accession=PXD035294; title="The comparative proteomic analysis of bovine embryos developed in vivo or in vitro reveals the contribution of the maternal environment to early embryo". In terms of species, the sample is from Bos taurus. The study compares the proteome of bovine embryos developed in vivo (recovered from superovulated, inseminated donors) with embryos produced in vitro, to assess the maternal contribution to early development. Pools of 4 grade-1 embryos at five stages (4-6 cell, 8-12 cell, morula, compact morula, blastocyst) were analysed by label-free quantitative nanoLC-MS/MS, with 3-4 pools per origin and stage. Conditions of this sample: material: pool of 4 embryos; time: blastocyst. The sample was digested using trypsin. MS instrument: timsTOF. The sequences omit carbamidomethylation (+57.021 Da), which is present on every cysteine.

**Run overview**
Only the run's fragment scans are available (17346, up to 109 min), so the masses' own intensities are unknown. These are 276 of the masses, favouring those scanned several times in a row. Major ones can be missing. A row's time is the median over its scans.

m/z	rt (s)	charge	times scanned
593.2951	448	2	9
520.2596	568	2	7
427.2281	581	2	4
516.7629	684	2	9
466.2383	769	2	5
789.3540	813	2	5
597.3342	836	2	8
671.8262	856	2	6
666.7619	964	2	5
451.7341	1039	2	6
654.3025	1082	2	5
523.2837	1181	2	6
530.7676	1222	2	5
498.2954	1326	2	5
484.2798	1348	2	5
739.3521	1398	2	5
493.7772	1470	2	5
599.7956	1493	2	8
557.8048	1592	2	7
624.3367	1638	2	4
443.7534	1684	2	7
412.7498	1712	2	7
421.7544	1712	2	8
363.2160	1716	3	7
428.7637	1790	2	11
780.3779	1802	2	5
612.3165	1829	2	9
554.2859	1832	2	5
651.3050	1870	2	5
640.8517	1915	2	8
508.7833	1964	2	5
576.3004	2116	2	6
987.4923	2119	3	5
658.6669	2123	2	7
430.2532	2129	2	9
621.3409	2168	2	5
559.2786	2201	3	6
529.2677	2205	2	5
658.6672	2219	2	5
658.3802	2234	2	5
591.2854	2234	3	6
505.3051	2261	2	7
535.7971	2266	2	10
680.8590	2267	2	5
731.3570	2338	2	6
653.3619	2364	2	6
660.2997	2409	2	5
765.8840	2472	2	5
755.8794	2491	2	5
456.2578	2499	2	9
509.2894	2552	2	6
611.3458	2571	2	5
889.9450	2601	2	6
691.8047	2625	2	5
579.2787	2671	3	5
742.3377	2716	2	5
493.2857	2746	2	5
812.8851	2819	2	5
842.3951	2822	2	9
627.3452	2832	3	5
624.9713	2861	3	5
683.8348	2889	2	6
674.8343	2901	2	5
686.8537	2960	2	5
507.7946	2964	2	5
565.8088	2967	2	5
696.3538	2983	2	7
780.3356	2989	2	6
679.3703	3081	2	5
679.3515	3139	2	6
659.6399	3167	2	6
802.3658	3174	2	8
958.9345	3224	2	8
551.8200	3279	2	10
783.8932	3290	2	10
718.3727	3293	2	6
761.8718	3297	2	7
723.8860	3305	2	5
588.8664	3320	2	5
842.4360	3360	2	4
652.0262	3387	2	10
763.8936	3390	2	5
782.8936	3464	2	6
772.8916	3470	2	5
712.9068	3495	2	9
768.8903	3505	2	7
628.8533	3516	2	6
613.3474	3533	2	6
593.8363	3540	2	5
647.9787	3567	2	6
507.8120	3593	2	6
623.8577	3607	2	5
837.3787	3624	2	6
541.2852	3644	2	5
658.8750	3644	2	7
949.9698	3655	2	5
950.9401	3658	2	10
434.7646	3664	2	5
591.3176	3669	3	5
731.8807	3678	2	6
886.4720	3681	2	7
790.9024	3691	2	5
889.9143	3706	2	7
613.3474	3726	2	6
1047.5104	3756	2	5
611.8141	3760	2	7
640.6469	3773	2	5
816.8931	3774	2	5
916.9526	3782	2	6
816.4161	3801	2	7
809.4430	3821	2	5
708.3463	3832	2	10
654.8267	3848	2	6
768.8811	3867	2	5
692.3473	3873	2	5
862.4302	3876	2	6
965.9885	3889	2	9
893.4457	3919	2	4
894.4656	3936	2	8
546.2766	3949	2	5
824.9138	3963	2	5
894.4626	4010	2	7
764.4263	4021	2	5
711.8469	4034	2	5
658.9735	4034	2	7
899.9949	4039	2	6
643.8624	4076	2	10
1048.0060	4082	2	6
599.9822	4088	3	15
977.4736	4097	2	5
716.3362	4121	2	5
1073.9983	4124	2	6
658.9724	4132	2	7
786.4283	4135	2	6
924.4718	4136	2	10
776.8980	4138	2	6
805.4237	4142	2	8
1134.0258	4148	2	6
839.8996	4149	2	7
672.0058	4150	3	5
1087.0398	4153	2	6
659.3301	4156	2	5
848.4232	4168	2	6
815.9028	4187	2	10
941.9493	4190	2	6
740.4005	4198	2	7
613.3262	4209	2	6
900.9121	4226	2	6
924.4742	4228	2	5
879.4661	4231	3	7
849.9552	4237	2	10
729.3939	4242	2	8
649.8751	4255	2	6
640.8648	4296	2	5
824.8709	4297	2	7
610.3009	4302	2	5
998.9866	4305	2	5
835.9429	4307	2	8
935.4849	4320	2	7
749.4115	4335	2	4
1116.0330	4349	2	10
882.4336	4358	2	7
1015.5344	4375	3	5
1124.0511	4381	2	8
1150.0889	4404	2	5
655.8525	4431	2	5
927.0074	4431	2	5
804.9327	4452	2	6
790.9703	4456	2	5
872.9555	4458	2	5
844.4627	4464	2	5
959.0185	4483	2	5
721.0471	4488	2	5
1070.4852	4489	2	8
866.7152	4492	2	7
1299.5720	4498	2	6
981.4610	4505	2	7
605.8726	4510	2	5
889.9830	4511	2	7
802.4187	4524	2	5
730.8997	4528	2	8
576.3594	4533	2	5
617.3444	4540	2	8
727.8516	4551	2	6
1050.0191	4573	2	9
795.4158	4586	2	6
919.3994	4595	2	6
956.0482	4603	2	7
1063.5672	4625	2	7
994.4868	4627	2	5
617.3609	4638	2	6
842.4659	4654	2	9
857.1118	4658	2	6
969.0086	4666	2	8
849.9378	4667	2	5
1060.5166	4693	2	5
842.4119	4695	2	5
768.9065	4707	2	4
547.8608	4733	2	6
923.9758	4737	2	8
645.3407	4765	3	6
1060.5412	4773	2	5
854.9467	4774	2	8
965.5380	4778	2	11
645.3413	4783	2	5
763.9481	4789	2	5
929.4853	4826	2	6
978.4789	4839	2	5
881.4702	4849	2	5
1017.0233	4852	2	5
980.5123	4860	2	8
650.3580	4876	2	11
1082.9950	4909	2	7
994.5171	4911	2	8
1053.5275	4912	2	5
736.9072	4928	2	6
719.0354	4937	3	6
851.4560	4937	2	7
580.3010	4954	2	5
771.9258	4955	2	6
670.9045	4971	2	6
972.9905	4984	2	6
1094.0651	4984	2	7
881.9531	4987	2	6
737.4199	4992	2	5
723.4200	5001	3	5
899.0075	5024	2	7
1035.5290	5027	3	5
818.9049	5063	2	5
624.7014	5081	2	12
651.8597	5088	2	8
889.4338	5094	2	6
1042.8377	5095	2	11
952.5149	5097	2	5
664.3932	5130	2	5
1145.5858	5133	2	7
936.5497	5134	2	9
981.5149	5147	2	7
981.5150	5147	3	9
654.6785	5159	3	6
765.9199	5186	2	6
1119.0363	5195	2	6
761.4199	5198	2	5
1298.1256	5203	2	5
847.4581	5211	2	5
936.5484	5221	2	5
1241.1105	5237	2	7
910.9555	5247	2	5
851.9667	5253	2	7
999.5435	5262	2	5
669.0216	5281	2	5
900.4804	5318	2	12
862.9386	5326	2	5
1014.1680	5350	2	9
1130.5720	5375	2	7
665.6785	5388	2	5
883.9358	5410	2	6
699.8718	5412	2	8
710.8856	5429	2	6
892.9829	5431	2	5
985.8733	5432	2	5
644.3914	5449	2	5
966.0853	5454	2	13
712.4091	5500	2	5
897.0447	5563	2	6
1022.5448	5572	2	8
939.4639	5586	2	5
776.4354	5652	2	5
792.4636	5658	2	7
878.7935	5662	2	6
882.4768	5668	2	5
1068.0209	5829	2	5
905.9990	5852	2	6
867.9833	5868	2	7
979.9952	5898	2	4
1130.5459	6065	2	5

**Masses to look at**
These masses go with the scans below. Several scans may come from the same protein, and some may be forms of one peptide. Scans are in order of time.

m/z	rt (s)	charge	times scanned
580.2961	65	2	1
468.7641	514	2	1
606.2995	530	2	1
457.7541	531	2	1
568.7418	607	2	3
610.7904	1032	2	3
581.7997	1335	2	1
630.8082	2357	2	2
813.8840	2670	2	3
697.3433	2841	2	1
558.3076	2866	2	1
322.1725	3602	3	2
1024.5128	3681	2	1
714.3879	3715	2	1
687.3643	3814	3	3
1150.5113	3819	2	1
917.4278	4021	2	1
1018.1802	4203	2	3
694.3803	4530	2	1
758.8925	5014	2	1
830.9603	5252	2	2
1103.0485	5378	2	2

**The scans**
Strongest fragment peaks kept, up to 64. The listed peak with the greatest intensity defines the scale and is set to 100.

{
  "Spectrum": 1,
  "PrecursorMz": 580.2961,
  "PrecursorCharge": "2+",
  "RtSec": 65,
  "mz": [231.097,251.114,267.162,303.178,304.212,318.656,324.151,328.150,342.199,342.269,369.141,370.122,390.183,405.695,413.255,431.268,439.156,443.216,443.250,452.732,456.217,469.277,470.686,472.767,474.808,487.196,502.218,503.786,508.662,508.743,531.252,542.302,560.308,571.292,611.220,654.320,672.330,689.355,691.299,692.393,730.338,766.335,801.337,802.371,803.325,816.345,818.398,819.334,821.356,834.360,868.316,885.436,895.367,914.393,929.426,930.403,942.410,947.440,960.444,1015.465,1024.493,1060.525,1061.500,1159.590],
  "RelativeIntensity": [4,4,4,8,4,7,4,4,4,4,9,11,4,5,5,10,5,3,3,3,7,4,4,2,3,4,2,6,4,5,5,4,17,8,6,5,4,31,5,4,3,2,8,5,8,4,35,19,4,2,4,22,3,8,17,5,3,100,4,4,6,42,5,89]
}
Peak identities: y3 +QRK (431.268), y4 +E (560.308), y5 +E (689.355), y6 +E (818.398), y7 +E (947.440), y8 +L (1060.525), b3 +VLE (342.199), y4-H2O (542.302), y5-NH3 (672.330), y7-H2O (929.426), precursor-H2O^2+ (571.292), precursor (1159.590)
Ranking: {"VLEEEEQRK": "99%"}

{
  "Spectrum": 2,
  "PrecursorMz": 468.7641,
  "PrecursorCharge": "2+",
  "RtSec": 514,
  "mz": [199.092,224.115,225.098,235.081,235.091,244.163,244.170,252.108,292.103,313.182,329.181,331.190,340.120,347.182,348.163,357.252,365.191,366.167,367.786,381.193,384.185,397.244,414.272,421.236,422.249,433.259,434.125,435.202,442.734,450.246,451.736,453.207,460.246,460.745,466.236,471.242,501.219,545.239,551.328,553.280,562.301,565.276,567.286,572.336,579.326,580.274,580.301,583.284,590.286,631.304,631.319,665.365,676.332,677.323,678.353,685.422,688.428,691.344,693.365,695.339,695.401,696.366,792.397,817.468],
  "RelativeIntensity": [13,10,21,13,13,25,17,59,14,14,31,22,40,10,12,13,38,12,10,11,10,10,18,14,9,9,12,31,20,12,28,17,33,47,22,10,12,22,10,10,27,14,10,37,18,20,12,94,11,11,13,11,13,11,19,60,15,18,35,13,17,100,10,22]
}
Peak identities: y2 +PK (244.163), y3 +L (357.252), y5 +TN (572.336), y6 +L (685.422), b2 +NH (252.108), b3 +L (365.191), b4 +T (466.236), b5 +N (580.274), b6 +L (693.365), b6^2+ (347.182), b2-NH3 (235.081), b3-NH3 (348.163), b6-NH3 (676.332), a2 (224.115), a6 (665.365), precursor-NH3^2+ (460.246), internal LTN (329.181)
Ranking: {"NHLTNLPK": "99%"}

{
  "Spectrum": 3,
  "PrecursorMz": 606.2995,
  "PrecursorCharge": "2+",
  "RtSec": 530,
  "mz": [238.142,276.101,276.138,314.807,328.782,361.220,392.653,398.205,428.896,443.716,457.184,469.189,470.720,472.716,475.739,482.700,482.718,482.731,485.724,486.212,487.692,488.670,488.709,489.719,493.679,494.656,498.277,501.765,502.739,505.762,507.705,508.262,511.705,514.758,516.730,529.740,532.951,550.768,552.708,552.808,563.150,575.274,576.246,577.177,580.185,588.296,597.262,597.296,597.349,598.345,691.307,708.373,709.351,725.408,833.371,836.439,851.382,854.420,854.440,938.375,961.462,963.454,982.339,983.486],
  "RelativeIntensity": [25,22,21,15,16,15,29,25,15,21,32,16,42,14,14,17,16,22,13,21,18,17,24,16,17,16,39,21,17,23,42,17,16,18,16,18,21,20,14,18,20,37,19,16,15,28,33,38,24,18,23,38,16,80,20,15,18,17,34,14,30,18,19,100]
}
Peak identities: y3 +SVR (361.220), y4 +H (498.277), y5 +V (597.349), y6 +Q (725.408), y7 +E (854.440), y8 +E (983.486), b7 (851.382), y6-NH3 (708.373), y7-H2O (836.439), b4-H2O (469.189), b5-H2O (597.262), b7-H2O (833.371), precursor-H2O^2+ (597.296)
Ranking: {"EVEEQVHSVR": "99%"}

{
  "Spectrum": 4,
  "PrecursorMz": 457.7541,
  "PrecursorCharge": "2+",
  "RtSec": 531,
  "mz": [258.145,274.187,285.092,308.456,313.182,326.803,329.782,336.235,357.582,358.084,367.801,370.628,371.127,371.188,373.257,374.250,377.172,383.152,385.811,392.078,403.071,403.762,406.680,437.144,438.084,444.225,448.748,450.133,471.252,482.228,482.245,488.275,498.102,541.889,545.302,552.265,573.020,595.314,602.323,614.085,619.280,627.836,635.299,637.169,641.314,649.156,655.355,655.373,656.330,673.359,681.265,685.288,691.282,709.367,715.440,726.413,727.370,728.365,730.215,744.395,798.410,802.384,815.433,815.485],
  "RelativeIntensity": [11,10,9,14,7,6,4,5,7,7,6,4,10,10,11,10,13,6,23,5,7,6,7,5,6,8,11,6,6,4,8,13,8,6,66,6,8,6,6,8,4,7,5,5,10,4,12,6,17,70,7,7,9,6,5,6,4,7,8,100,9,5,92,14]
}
Peak identities: y2 +VR (274.187), y3 +V (373.257), y4 +D (488.275), y5 +G (545.302), y6 +Q (673.359), y7 +A (744.395), y8 +A (815.433), b7 (641.314), y4-NH3 (471.252), y6-H2O (655.355), y6-NH3 (656.330), y7-NH3 (727.370), y8-NH3 (798.410), precursor-H2O^2+ (448.748), internal GDVV (371.188)
Ranking: {"VAAQGDVVR": "99%"}

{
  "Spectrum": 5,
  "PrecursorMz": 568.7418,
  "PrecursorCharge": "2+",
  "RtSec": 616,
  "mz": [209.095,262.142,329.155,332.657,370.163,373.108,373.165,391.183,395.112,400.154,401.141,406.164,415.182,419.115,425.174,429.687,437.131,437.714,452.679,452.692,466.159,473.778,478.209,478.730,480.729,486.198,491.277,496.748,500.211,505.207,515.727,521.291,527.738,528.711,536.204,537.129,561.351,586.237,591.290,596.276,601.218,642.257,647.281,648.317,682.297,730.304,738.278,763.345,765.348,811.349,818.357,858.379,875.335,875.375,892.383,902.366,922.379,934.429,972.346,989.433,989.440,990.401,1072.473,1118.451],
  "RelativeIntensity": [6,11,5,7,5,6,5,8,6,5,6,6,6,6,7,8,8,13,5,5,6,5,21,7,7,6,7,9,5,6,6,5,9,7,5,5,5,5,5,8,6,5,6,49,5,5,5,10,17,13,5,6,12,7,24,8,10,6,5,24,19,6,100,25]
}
Peak identities: y2 +DK (262.142), y3 +E (391.183), y4 +S (478.209), y5 +L (591.290), y6 +G (648.317), y7 +D (763.345), y8 +E (892.383), y9 +P (989.440), b8 (875.335), y3-H2O (373.165), y8-NH3 (875.375), b7-CH4SO (682.297), b9-H2O (972.346), internal EDGL (415.182)
Ranking: {"M(ox)PEDGLSEDK": "99%"}

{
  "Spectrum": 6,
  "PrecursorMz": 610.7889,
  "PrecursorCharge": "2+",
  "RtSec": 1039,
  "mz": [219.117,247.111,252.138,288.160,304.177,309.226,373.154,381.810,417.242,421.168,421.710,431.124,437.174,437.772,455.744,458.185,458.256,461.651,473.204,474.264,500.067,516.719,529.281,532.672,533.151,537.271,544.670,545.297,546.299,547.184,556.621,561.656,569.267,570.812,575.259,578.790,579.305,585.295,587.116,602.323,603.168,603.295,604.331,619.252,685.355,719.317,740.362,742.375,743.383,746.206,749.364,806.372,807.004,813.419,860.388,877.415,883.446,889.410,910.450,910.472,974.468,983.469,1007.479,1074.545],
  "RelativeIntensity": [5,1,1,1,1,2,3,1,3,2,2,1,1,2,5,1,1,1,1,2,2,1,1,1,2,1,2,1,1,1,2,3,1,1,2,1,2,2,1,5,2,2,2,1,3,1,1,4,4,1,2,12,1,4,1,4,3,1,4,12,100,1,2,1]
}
Peak identities: y3 +LER (417.242), y4 +G (474.264), y5 +A (545.297), y6 +G (602.323), y7 +M(ox) (749.364), y8 +G (806.372), y9 +A (877.415), y10 +P (974.468), y11^2+ +V (537.271), b2 +M(ox)V (247.111), b6 (619.252), y6-NH3 (585.295), y7-CH4SO (685.355), y8-CH4SO (742.375), y9-CH4SO (813.419), y9-NH3 (860.388), y10-CH4SO (910.472), a2 (219.117), precursor-CH4SO^2+ (578.790), internal PAGM(ox) (373.154)
Ranking: {"M(ox)VPAGM(ox)GAGLER": "99%"}

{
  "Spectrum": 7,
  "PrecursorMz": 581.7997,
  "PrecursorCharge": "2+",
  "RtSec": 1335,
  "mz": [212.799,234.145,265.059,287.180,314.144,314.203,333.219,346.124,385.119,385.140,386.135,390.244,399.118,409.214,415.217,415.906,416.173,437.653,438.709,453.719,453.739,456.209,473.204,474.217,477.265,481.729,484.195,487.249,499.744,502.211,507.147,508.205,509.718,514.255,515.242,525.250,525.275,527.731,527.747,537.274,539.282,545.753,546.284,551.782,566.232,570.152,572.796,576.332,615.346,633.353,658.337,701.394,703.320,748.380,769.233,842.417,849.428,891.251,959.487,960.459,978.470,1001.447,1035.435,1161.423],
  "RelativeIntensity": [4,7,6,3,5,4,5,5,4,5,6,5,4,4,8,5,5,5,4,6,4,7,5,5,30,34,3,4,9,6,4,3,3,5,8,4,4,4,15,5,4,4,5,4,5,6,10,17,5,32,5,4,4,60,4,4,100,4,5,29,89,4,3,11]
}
Peak identities: y2 +SK (234.145), y5 +SGV (477.265), y6 +V (576.332), y7 +G (633.353), y8 +D (748.380), y9 +T (849.428), y10 +E (978.470), y11^2+ +L (546.284), b4 (415.217), y7-H2O (615.346), y10-H2O (960.459), y11-H2O^2+ (537.274), precursor-H2O^2+ (572.796), internal ETD (346.124)
Ranking: {"ALETDGVSGVSK": "99%"}

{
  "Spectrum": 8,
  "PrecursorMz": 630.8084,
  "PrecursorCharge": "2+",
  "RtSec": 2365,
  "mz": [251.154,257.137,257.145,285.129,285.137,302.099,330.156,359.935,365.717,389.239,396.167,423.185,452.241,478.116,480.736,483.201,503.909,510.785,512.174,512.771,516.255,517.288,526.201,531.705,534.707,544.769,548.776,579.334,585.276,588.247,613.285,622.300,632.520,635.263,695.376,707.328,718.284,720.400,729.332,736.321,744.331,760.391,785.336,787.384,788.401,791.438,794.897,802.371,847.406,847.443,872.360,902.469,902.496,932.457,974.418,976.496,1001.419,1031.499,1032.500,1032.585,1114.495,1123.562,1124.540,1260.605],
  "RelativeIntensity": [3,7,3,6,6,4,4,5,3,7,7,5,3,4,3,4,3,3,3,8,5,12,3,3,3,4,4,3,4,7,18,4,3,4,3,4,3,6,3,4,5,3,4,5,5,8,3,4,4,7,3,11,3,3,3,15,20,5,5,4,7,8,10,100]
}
Peak identities: y3 +ELK (389.239), y7 (847.443), y8 +E (976.496), y9 +F (1123.562), b2 +HF (285.137), b8 (1001.419), b9 +L (1114.495), b3-H2O (396.167), b4-H2O (483.201), a2 (257.137), precursor-NH3^2+ (622.300), precursor (1260.605)
Ranking: {"HFESLEEELK": "99%"}

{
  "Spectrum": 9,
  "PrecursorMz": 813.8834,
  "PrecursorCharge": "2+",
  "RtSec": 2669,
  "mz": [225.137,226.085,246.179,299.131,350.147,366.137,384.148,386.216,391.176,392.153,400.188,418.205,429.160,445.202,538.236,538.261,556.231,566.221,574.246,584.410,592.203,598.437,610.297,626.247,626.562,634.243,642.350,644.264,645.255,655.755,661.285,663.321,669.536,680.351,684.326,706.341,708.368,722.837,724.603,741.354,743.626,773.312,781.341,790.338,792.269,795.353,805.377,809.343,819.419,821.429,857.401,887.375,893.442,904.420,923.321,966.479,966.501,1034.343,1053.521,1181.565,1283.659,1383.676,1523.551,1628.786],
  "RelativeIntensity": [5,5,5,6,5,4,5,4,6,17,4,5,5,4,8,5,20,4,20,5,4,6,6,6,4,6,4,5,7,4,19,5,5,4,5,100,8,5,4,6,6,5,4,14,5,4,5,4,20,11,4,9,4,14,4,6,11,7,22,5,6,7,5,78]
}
Peak identities: y2 +VK (246.179), y6 (706.341), y7 +L (819.419), y8 +F (966.501), y9 +S (1053.521), y10 +Q (1181.565), y12 +TT (1383.676), b5 (574.246), b6 +S (661.285), b2-H2O (226.085), b4-NH3 (429.160), b5-H2O (556.231), b6-NH3 (644.264), b7-H2O (790.338), b8-NH3 (904.420), precursor-NH3^2+ (805.377), internal NTTQ (445.202)
Ranking: {"ENTTQSFLPSEM(ox)VK": "99%"}

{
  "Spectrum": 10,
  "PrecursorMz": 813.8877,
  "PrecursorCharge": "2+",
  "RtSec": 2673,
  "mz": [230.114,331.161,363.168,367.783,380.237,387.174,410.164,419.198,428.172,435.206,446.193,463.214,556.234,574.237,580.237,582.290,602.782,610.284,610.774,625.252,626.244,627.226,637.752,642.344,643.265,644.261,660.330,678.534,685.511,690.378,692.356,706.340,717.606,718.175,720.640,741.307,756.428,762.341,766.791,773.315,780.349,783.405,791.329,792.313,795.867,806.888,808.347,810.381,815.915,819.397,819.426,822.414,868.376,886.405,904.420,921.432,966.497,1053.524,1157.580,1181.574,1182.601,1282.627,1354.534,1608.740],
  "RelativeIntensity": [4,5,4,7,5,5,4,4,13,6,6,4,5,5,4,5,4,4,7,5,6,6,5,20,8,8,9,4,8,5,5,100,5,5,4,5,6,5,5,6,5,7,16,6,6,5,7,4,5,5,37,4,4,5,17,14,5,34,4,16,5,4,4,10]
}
Same precursor as scan 9 and at about the same time. Recurring here: scan 9's b5, y6, y7, y8, y9 and y10.
Peak identities: y6 (706.340), y7 +L (819.426), y8 +F (966.497), y9 +S (1053.524), y10 +Q (1181.574), y11 +T (1282.627), y12^2+ +T (692.356), b4 (446.193), b5 +Q (574.237), b7 +SF (808.347), b8 +L (921.432), y6-CH4SO (642.344), y10-H2O^2+ (582.290), b4-H2O (428.172), b5-H2O (556.234), b6-H2O (643.265), b6-NH3 (644.261), b7-NH3 (791.329), b8-NH3 (904.420), a7 (780.349), internal TQ (230.114), internal TTQ (331.161)
Ranking: {"ENTTQSFLPSEM(ox)VK": "99%"}

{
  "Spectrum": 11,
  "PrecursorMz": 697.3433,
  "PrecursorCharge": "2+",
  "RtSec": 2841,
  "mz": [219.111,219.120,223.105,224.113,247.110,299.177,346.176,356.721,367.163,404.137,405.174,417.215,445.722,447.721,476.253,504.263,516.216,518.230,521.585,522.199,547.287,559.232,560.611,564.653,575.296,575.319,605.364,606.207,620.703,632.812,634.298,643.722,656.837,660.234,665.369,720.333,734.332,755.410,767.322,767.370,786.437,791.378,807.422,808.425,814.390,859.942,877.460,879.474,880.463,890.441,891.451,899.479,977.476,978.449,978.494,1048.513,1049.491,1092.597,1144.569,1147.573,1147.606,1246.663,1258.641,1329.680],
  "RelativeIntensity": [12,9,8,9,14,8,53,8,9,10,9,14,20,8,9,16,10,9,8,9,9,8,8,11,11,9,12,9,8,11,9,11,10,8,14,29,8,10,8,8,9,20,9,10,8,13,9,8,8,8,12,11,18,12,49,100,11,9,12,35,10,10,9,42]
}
Peak identities: y4 (504.263), y6 +SE (720.333), y7 +A (791.378), y8^2+ +V (445.722), y9 +S (977.476), y10 +A (1048.513), y11 +V (1147.573), y12 +V (1246.663), b2 +M(ox)V (247.110), b3 +V (346.176), b4 +A (417.215), b9 (890.441), a2 (219.120)
Ranking: {"M(ox)VVASVASELEDK": "99%"}

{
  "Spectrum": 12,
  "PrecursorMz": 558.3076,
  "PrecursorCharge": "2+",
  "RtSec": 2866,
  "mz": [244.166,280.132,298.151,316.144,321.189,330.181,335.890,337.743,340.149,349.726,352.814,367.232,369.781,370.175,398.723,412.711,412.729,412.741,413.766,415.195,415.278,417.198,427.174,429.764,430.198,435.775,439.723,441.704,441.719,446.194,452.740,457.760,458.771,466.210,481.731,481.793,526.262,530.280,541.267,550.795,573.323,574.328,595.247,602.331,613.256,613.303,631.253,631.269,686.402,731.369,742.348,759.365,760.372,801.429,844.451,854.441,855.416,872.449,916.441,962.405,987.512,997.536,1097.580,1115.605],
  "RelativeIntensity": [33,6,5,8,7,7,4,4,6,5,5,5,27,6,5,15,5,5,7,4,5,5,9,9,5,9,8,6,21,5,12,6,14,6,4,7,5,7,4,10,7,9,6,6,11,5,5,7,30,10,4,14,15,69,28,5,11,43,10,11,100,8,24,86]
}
Peak identities: y2 +PK (244.166), y5 +SEL (573.323), y6 +L (686.402), y7 +D (801.429), y8 +W (987.512), b6 (759.365), b7 +L (872.449), b2-NH3 (298.151), b4-NH3 (526.262), b7-H2O (854.441), b7-NH3 (855.416), a6 (731.369), a7 (844.451), precursor (1115.605), internal WDL (415.195)
Ranking: {"KWDLSELPK": "99%"}

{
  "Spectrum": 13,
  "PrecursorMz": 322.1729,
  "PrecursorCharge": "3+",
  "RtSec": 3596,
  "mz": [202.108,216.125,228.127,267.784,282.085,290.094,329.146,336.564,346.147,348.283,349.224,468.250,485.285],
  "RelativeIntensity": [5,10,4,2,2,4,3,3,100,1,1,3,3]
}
Peak identities: no ion series assigned
Ranking: no confident match

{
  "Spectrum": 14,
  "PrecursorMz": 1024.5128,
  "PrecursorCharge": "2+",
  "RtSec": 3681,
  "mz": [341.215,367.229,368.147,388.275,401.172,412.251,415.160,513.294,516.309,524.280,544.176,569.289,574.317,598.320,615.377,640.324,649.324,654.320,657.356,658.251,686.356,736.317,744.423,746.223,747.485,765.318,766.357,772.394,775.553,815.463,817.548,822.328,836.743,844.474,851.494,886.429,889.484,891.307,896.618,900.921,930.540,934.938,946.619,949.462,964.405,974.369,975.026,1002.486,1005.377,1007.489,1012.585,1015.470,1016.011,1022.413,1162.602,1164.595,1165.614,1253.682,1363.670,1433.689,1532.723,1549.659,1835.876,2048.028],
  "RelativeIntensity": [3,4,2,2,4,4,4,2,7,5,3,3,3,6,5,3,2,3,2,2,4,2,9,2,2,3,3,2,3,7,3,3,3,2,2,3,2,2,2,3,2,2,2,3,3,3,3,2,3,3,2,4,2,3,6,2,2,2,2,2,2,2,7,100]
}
Peak identities: y4 (516.309), y5 +V (615.377), y6 +E (744.423), y7 +A (815.463), y10 +SM(ox)L (1162.602), y12 +NS (1363.670), y17 (1835.876), b3 +VIQ (341.215), b4 +A (412.251), b6 +EG (598.320), b9 +SNS (886.429), b15 (1532.723), y13-NH3 (1433.689), b5-NH3 (524.280), precursor-NH3^2+ (1016.011), precursor (2048.028)
Ranking: {"VIQAEGSNSSM(ox)LAEVEVLR": "99%"}

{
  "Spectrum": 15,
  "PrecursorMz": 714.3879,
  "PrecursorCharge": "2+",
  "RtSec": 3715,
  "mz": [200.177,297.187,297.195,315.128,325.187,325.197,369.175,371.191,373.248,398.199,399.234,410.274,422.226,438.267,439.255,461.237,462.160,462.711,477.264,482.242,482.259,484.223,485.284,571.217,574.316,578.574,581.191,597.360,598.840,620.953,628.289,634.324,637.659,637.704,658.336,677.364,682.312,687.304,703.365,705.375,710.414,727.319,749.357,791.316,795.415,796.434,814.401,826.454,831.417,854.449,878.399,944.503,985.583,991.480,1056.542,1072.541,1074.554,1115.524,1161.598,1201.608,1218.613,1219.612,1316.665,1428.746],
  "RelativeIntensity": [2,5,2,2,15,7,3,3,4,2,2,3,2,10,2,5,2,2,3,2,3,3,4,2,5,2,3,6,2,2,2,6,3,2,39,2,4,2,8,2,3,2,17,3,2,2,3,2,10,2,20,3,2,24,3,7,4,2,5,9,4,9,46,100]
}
Peak identities: y4 (461.237), y5 +L (574.316), y6 +E (703.365), y7 +Q (831.417), y8 +L (944.503), y10 +EQ (1201.608), b5 (597.360), b7 +QE (854.449), y7-NH3 (814.401), precursor-H2O^2+ (705.375)
Ranking: {"LLEQLQELGQEK": "90%"}
Another precursor seems to contribute: IPGGIIEDSCVLR [z=2] - b4 (325.187), b5 (438.267), y6 (749.357), y7 (878.399), y8 (991.480), y10 (1161.598), y11 (1218.613)

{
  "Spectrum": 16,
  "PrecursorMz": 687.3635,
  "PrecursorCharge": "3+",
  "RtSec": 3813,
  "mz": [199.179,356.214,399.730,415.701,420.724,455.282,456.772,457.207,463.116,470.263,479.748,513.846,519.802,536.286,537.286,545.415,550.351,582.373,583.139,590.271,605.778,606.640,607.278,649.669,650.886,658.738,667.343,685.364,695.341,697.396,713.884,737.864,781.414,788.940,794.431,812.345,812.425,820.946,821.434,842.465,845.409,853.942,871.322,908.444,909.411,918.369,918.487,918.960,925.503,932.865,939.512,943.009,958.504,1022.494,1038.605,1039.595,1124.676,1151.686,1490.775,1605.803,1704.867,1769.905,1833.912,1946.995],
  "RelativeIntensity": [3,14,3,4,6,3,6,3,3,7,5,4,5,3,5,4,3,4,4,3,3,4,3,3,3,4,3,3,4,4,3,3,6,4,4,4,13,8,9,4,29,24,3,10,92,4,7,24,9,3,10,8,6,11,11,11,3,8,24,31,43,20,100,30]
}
Peak identities: y4 (536.286), y7 +PM(ox)E (909.411), y8 +L (1022.494), y12 (1490.775), y13 +D (1605.803), y14 +V (1704.867), y15 +E (1833.912), y16 +L (1946.995), y16^3+ (649.669), b3 +LLE (356.214), b4 +V (455.282), b8 (939.512), b8^2+ (470.263), b9^2+ +V (519.802), b10 +L (1151.686), y7-CH4SO (845.409), y8-CH4SO (958.504), y15-CH4SO (1769.905), y15-H2O^2+ (908.444), a2 (199.179)
Ranking: {"LLEVDNRVVLPM(ox)EM(ox)TIR": "99%"}

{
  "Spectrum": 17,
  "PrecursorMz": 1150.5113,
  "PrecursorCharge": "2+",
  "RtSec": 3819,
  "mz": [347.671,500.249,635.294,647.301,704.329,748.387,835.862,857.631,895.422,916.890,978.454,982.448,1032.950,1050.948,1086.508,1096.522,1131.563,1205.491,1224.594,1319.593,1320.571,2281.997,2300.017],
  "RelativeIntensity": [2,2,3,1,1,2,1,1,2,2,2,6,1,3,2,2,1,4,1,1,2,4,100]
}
Peak identities: y6 (635.294), y7 +L (748.387), y8 +M(ox) (895.422), y9 +S (982.448), b6 (647.301), b7 +G (704.329), b12 (1205.491), b5-H2O (500.249), precursor (2300.017)
Ranking: {"SIM(ox)GLEGEDEGAISM(ox)LSDNTAK": "90%"}

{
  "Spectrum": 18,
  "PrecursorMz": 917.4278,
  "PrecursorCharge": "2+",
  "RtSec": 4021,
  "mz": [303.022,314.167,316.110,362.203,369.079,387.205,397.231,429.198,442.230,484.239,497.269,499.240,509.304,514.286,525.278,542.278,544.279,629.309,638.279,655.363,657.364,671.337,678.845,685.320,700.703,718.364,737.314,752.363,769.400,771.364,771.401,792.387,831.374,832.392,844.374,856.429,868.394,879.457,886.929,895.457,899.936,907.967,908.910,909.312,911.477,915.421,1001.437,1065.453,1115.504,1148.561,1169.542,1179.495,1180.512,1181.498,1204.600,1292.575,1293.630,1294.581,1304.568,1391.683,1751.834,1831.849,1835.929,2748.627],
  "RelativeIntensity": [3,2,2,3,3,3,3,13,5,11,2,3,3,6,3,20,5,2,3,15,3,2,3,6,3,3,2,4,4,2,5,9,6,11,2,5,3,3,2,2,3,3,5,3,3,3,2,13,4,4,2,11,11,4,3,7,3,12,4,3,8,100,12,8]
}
Peak identities: y4 (484.239), y7 +FEA (831.374), y9 +SM(ox) (1065.453), y10 +N (1179.495), y11 +L (1292.575), b3 +LAE (314.167), b4 +D (429.198), b5 +I (542.278), b6 +L (655.363), b7 +N (769.400), b8 +S (856.429), y11-NH3^2+ (638.279), b7-NH3 (752.363), a5 (514.286), precursor-NH3^2+ (908.910), internal AED (316.110)
Ranking: {"LAEDILNSM(ox)FEASYSK": "99%"}

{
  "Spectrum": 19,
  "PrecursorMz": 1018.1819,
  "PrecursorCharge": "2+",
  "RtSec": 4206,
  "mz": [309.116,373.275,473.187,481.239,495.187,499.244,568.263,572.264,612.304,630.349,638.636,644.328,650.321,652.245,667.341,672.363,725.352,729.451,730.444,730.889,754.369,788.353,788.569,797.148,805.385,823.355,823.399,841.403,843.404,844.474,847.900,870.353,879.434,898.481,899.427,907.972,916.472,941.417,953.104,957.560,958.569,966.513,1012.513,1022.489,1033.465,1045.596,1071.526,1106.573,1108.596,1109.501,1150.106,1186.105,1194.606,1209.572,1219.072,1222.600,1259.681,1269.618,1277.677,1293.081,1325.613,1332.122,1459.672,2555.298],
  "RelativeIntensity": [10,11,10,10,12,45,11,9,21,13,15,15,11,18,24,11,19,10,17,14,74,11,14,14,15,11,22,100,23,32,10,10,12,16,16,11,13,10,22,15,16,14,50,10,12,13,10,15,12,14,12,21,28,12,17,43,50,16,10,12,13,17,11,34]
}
Peak identities: no ion series assigned
Ranking: no confident match
Seems to contain ions of: LQEQPASSPQGVQQDTVSQSLDQEVLLK [z=3] - b6 (667.341), y6 (729.451), b7 (754.369), b8 (841.403), y7 (844.474), y8 (957.560), b12 (1222.600), y11 (1259.681)

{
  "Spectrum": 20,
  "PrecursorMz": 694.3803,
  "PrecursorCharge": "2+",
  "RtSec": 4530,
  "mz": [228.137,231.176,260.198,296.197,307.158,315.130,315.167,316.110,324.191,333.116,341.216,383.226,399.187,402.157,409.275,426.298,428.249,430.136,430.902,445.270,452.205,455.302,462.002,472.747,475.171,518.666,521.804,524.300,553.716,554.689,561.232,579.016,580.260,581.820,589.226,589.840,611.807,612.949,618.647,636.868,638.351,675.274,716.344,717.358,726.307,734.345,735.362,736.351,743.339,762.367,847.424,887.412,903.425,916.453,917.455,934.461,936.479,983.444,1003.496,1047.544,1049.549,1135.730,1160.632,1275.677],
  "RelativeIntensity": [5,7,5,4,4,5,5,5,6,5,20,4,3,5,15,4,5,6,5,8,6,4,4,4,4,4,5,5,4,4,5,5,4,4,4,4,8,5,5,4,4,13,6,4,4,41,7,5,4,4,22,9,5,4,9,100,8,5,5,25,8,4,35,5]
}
Peak identities: y2 +LK (260.198), y4 +NA (445.270), y6 +CE (734.345), y7 +L (847.424), y8 +S (934.461), y9 +L (1047.544), y10 +L (1160.632), b2 +LN (228.137), b3 +L (341.216), y4-NH3 (428.249), y6-H2O (716.344), y8-H2O (916.453), b3-NH3 (324.191), b5-NH3 (524.300), internal ENA (315.130)
Ranking: {"LNLLSLCENALK": "99%"}

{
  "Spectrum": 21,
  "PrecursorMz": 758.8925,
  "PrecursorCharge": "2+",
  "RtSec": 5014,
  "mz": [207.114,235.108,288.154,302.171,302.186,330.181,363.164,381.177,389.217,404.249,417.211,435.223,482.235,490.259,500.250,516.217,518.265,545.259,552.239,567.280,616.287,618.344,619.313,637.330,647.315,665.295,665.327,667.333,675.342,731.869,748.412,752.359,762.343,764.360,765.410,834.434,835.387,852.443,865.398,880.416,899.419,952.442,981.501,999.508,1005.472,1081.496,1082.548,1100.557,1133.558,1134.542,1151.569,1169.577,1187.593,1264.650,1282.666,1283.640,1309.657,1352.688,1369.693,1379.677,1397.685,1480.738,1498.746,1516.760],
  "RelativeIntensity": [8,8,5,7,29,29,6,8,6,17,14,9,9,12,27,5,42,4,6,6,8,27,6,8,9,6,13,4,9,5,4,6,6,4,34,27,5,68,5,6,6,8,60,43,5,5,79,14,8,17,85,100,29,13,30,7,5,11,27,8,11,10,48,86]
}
Peak identities: y6 (765.410), y7 +S (852.443), y9 +VM (1082.548), y12 +VST (1369.693), b4 (435.223), b6 +VM (665.327), b7 +S (752.359), b8 +Q (880.416), b11 +FQK (1283.640), y6-NH3 (748.412), y7-H2O (834.434), b4-H2O (417.211), b6-H2O (647.315), b12-H2O (1352.688), a6 (637.330), precursor (1516.760), internal VST (288.154), internal SQF (363.164)
Ranking: {"FVSTVMSQFQKSK": "90%", "FVTSVMSQFQKSK": "5%"}
The peaks leave doubt about the order of one residue pair.

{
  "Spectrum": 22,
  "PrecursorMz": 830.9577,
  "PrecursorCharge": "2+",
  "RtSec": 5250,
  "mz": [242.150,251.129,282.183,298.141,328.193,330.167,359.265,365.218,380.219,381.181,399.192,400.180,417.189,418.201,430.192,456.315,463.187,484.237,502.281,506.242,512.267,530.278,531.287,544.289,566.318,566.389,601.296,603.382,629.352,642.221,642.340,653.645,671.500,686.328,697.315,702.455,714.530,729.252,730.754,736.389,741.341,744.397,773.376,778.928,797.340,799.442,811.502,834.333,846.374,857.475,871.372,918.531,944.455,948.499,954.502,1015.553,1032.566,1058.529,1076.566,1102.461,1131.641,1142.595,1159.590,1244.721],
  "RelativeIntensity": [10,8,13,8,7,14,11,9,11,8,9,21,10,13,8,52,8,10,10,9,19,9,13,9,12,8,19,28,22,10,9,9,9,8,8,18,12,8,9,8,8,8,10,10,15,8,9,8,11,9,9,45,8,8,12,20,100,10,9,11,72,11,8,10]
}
Peak identities: y3 +VLK (359.265), y4 +P (456.315), y5 +F (603.382), y6 +V (702.455), y8 +SE (918.531), y9 +N (1032.566), y10 +V (1131.641), y10^2+ (566.318), y11 +I (1244.721), b3 +SLE (330.167), b5 +SI (530.278), b6 +V (629.352), b10 (1058.529), y9-NH3 (1015.553), y14-NH3^2+ (778.928), b4-H2O (399.192), b5-H2O (512.267), internal VNSE (430.192)
Ranking: {"SLESIVNSEVFPVLK": "99%"}

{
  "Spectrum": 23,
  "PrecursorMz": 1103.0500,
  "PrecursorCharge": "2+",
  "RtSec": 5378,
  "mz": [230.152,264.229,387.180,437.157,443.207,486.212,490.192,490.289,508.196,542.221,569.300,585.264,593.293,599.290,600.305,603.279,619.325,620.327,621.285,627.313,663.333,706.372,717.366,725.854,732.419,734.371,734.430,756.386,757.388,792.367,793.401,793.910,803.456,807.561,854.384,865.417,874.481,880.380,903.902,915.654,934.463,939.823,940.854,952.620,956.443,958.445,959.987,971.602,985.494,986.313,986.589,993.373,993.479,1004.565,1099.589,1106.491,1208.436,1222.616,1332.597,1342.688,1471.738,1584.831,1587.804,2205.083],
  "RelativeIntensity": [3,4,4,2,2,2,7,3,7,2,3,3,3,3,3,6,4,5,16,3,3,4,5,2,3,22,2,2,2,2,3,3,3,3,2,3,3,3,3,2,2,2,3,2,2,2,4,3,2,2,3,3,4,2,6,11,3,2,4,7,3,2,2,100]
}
Peak identities: y4 (490.289), y5 +E (619.325), y6 +L (732.419), y7 +A (803.456), y8 +A (874.481), y10 +PQ (1099.589), y12 +QD (1342.688), y13 +E (1471.738), y14 +I (1584.831), b5 (508.196), b6 +L (621.285), b7 +I (734.371), b10 +EQD (1106.491), y2-H2O (230.152), y12-NH3^2+ (663.333), b5-H2O (490.192), b6-H2O (603.279), a6 (593.293), a7 (706.372), precursor (2205.083)
Ranking: {"SFSDALIEQDPQAALEELTK": "99%"}

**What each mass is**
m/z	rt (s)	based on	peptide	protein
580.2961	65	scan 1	VLEEEEQRK	L-caldesmon (Q8HYY3)
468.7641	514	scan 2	NHLTNLPK	Cullin-1 (A0AAA9TP30)
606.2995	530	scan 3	EVEEQVHSVR	KIF2C
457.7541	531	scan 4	VAAQGDVVR	EPRS1
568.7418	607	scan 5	M(ox)PEDGLSEDK	L-caldesmon (Q8HYY3)
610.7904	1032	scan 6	M(ox)VPAGM(ox)GAGLER	HNRNPM
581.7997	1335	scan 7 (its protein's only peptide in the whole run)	ALETDGVSGVSK	SUZ12 (rests on one peptide)
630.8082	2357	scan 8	HFESLEEELK	Leucine zipper protein 1 (A0AAA9S794)
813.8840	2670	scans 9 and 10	ENTTQSFLPSEM(ox)VK	RIF1
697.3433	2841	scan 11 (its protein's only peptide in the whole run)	M(ox)VVASVASELEDK	RRP15 (rests on one peptide)
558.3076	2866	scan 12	KWDLSELPK	DDX17
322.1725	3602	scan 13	unknown	-
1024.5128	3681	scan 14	VIQAEGSNSSM(ox)LAEVEVLR	Leucine zipper protein 1 (A0AAA9S794)
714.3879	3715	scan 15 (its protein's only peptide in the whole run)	LLEQLQELGQEK	GRIPAP1 (rests on one peptide)
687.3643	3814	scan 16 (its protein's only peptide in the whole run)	LLEVDNRVVLPM(ox)EM(ox)TIR	MT-CO2 (rests on one peptide)
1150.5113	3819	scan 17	SIM(ox)GLEGEDEGAISM(ox)LSDNTAK	SCFD1
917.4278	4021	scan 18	LAEDILNSM(ox)FEASYSK	FLII
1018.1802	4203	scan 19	unknown	-
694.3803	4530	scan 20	LNLLSLCENALK	NLRP9
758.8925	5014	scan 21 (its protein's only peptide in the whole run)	FVSTVMSQFQKSK	ITGAM (rests on one peptide)
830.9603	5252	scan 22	SLESIVNSEVFPVLK	RIF1
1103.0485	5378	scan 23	SFSDALIEQDPQAALEELTK	SUGT1

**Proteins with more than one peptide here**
- Scans 1 and 5: 2 peptides of L-caldesmon (Q8HYY3). These scans cover residues 321-329 and 365-374 of its 535 residues.
- Scans 8 and 14: 2 peptides of Leucine zipper protein 1 (A0AAA9S794). These scans cover residues 51-69 and 305-314 of its 1064 residues.
- Scans 9, 10 and 22: 2 peptides of Telomere-associated protein RIF1 (RIF1, E1BCK1). These scans cover residues 606-620 and 1889-1902 of its 2540 residues.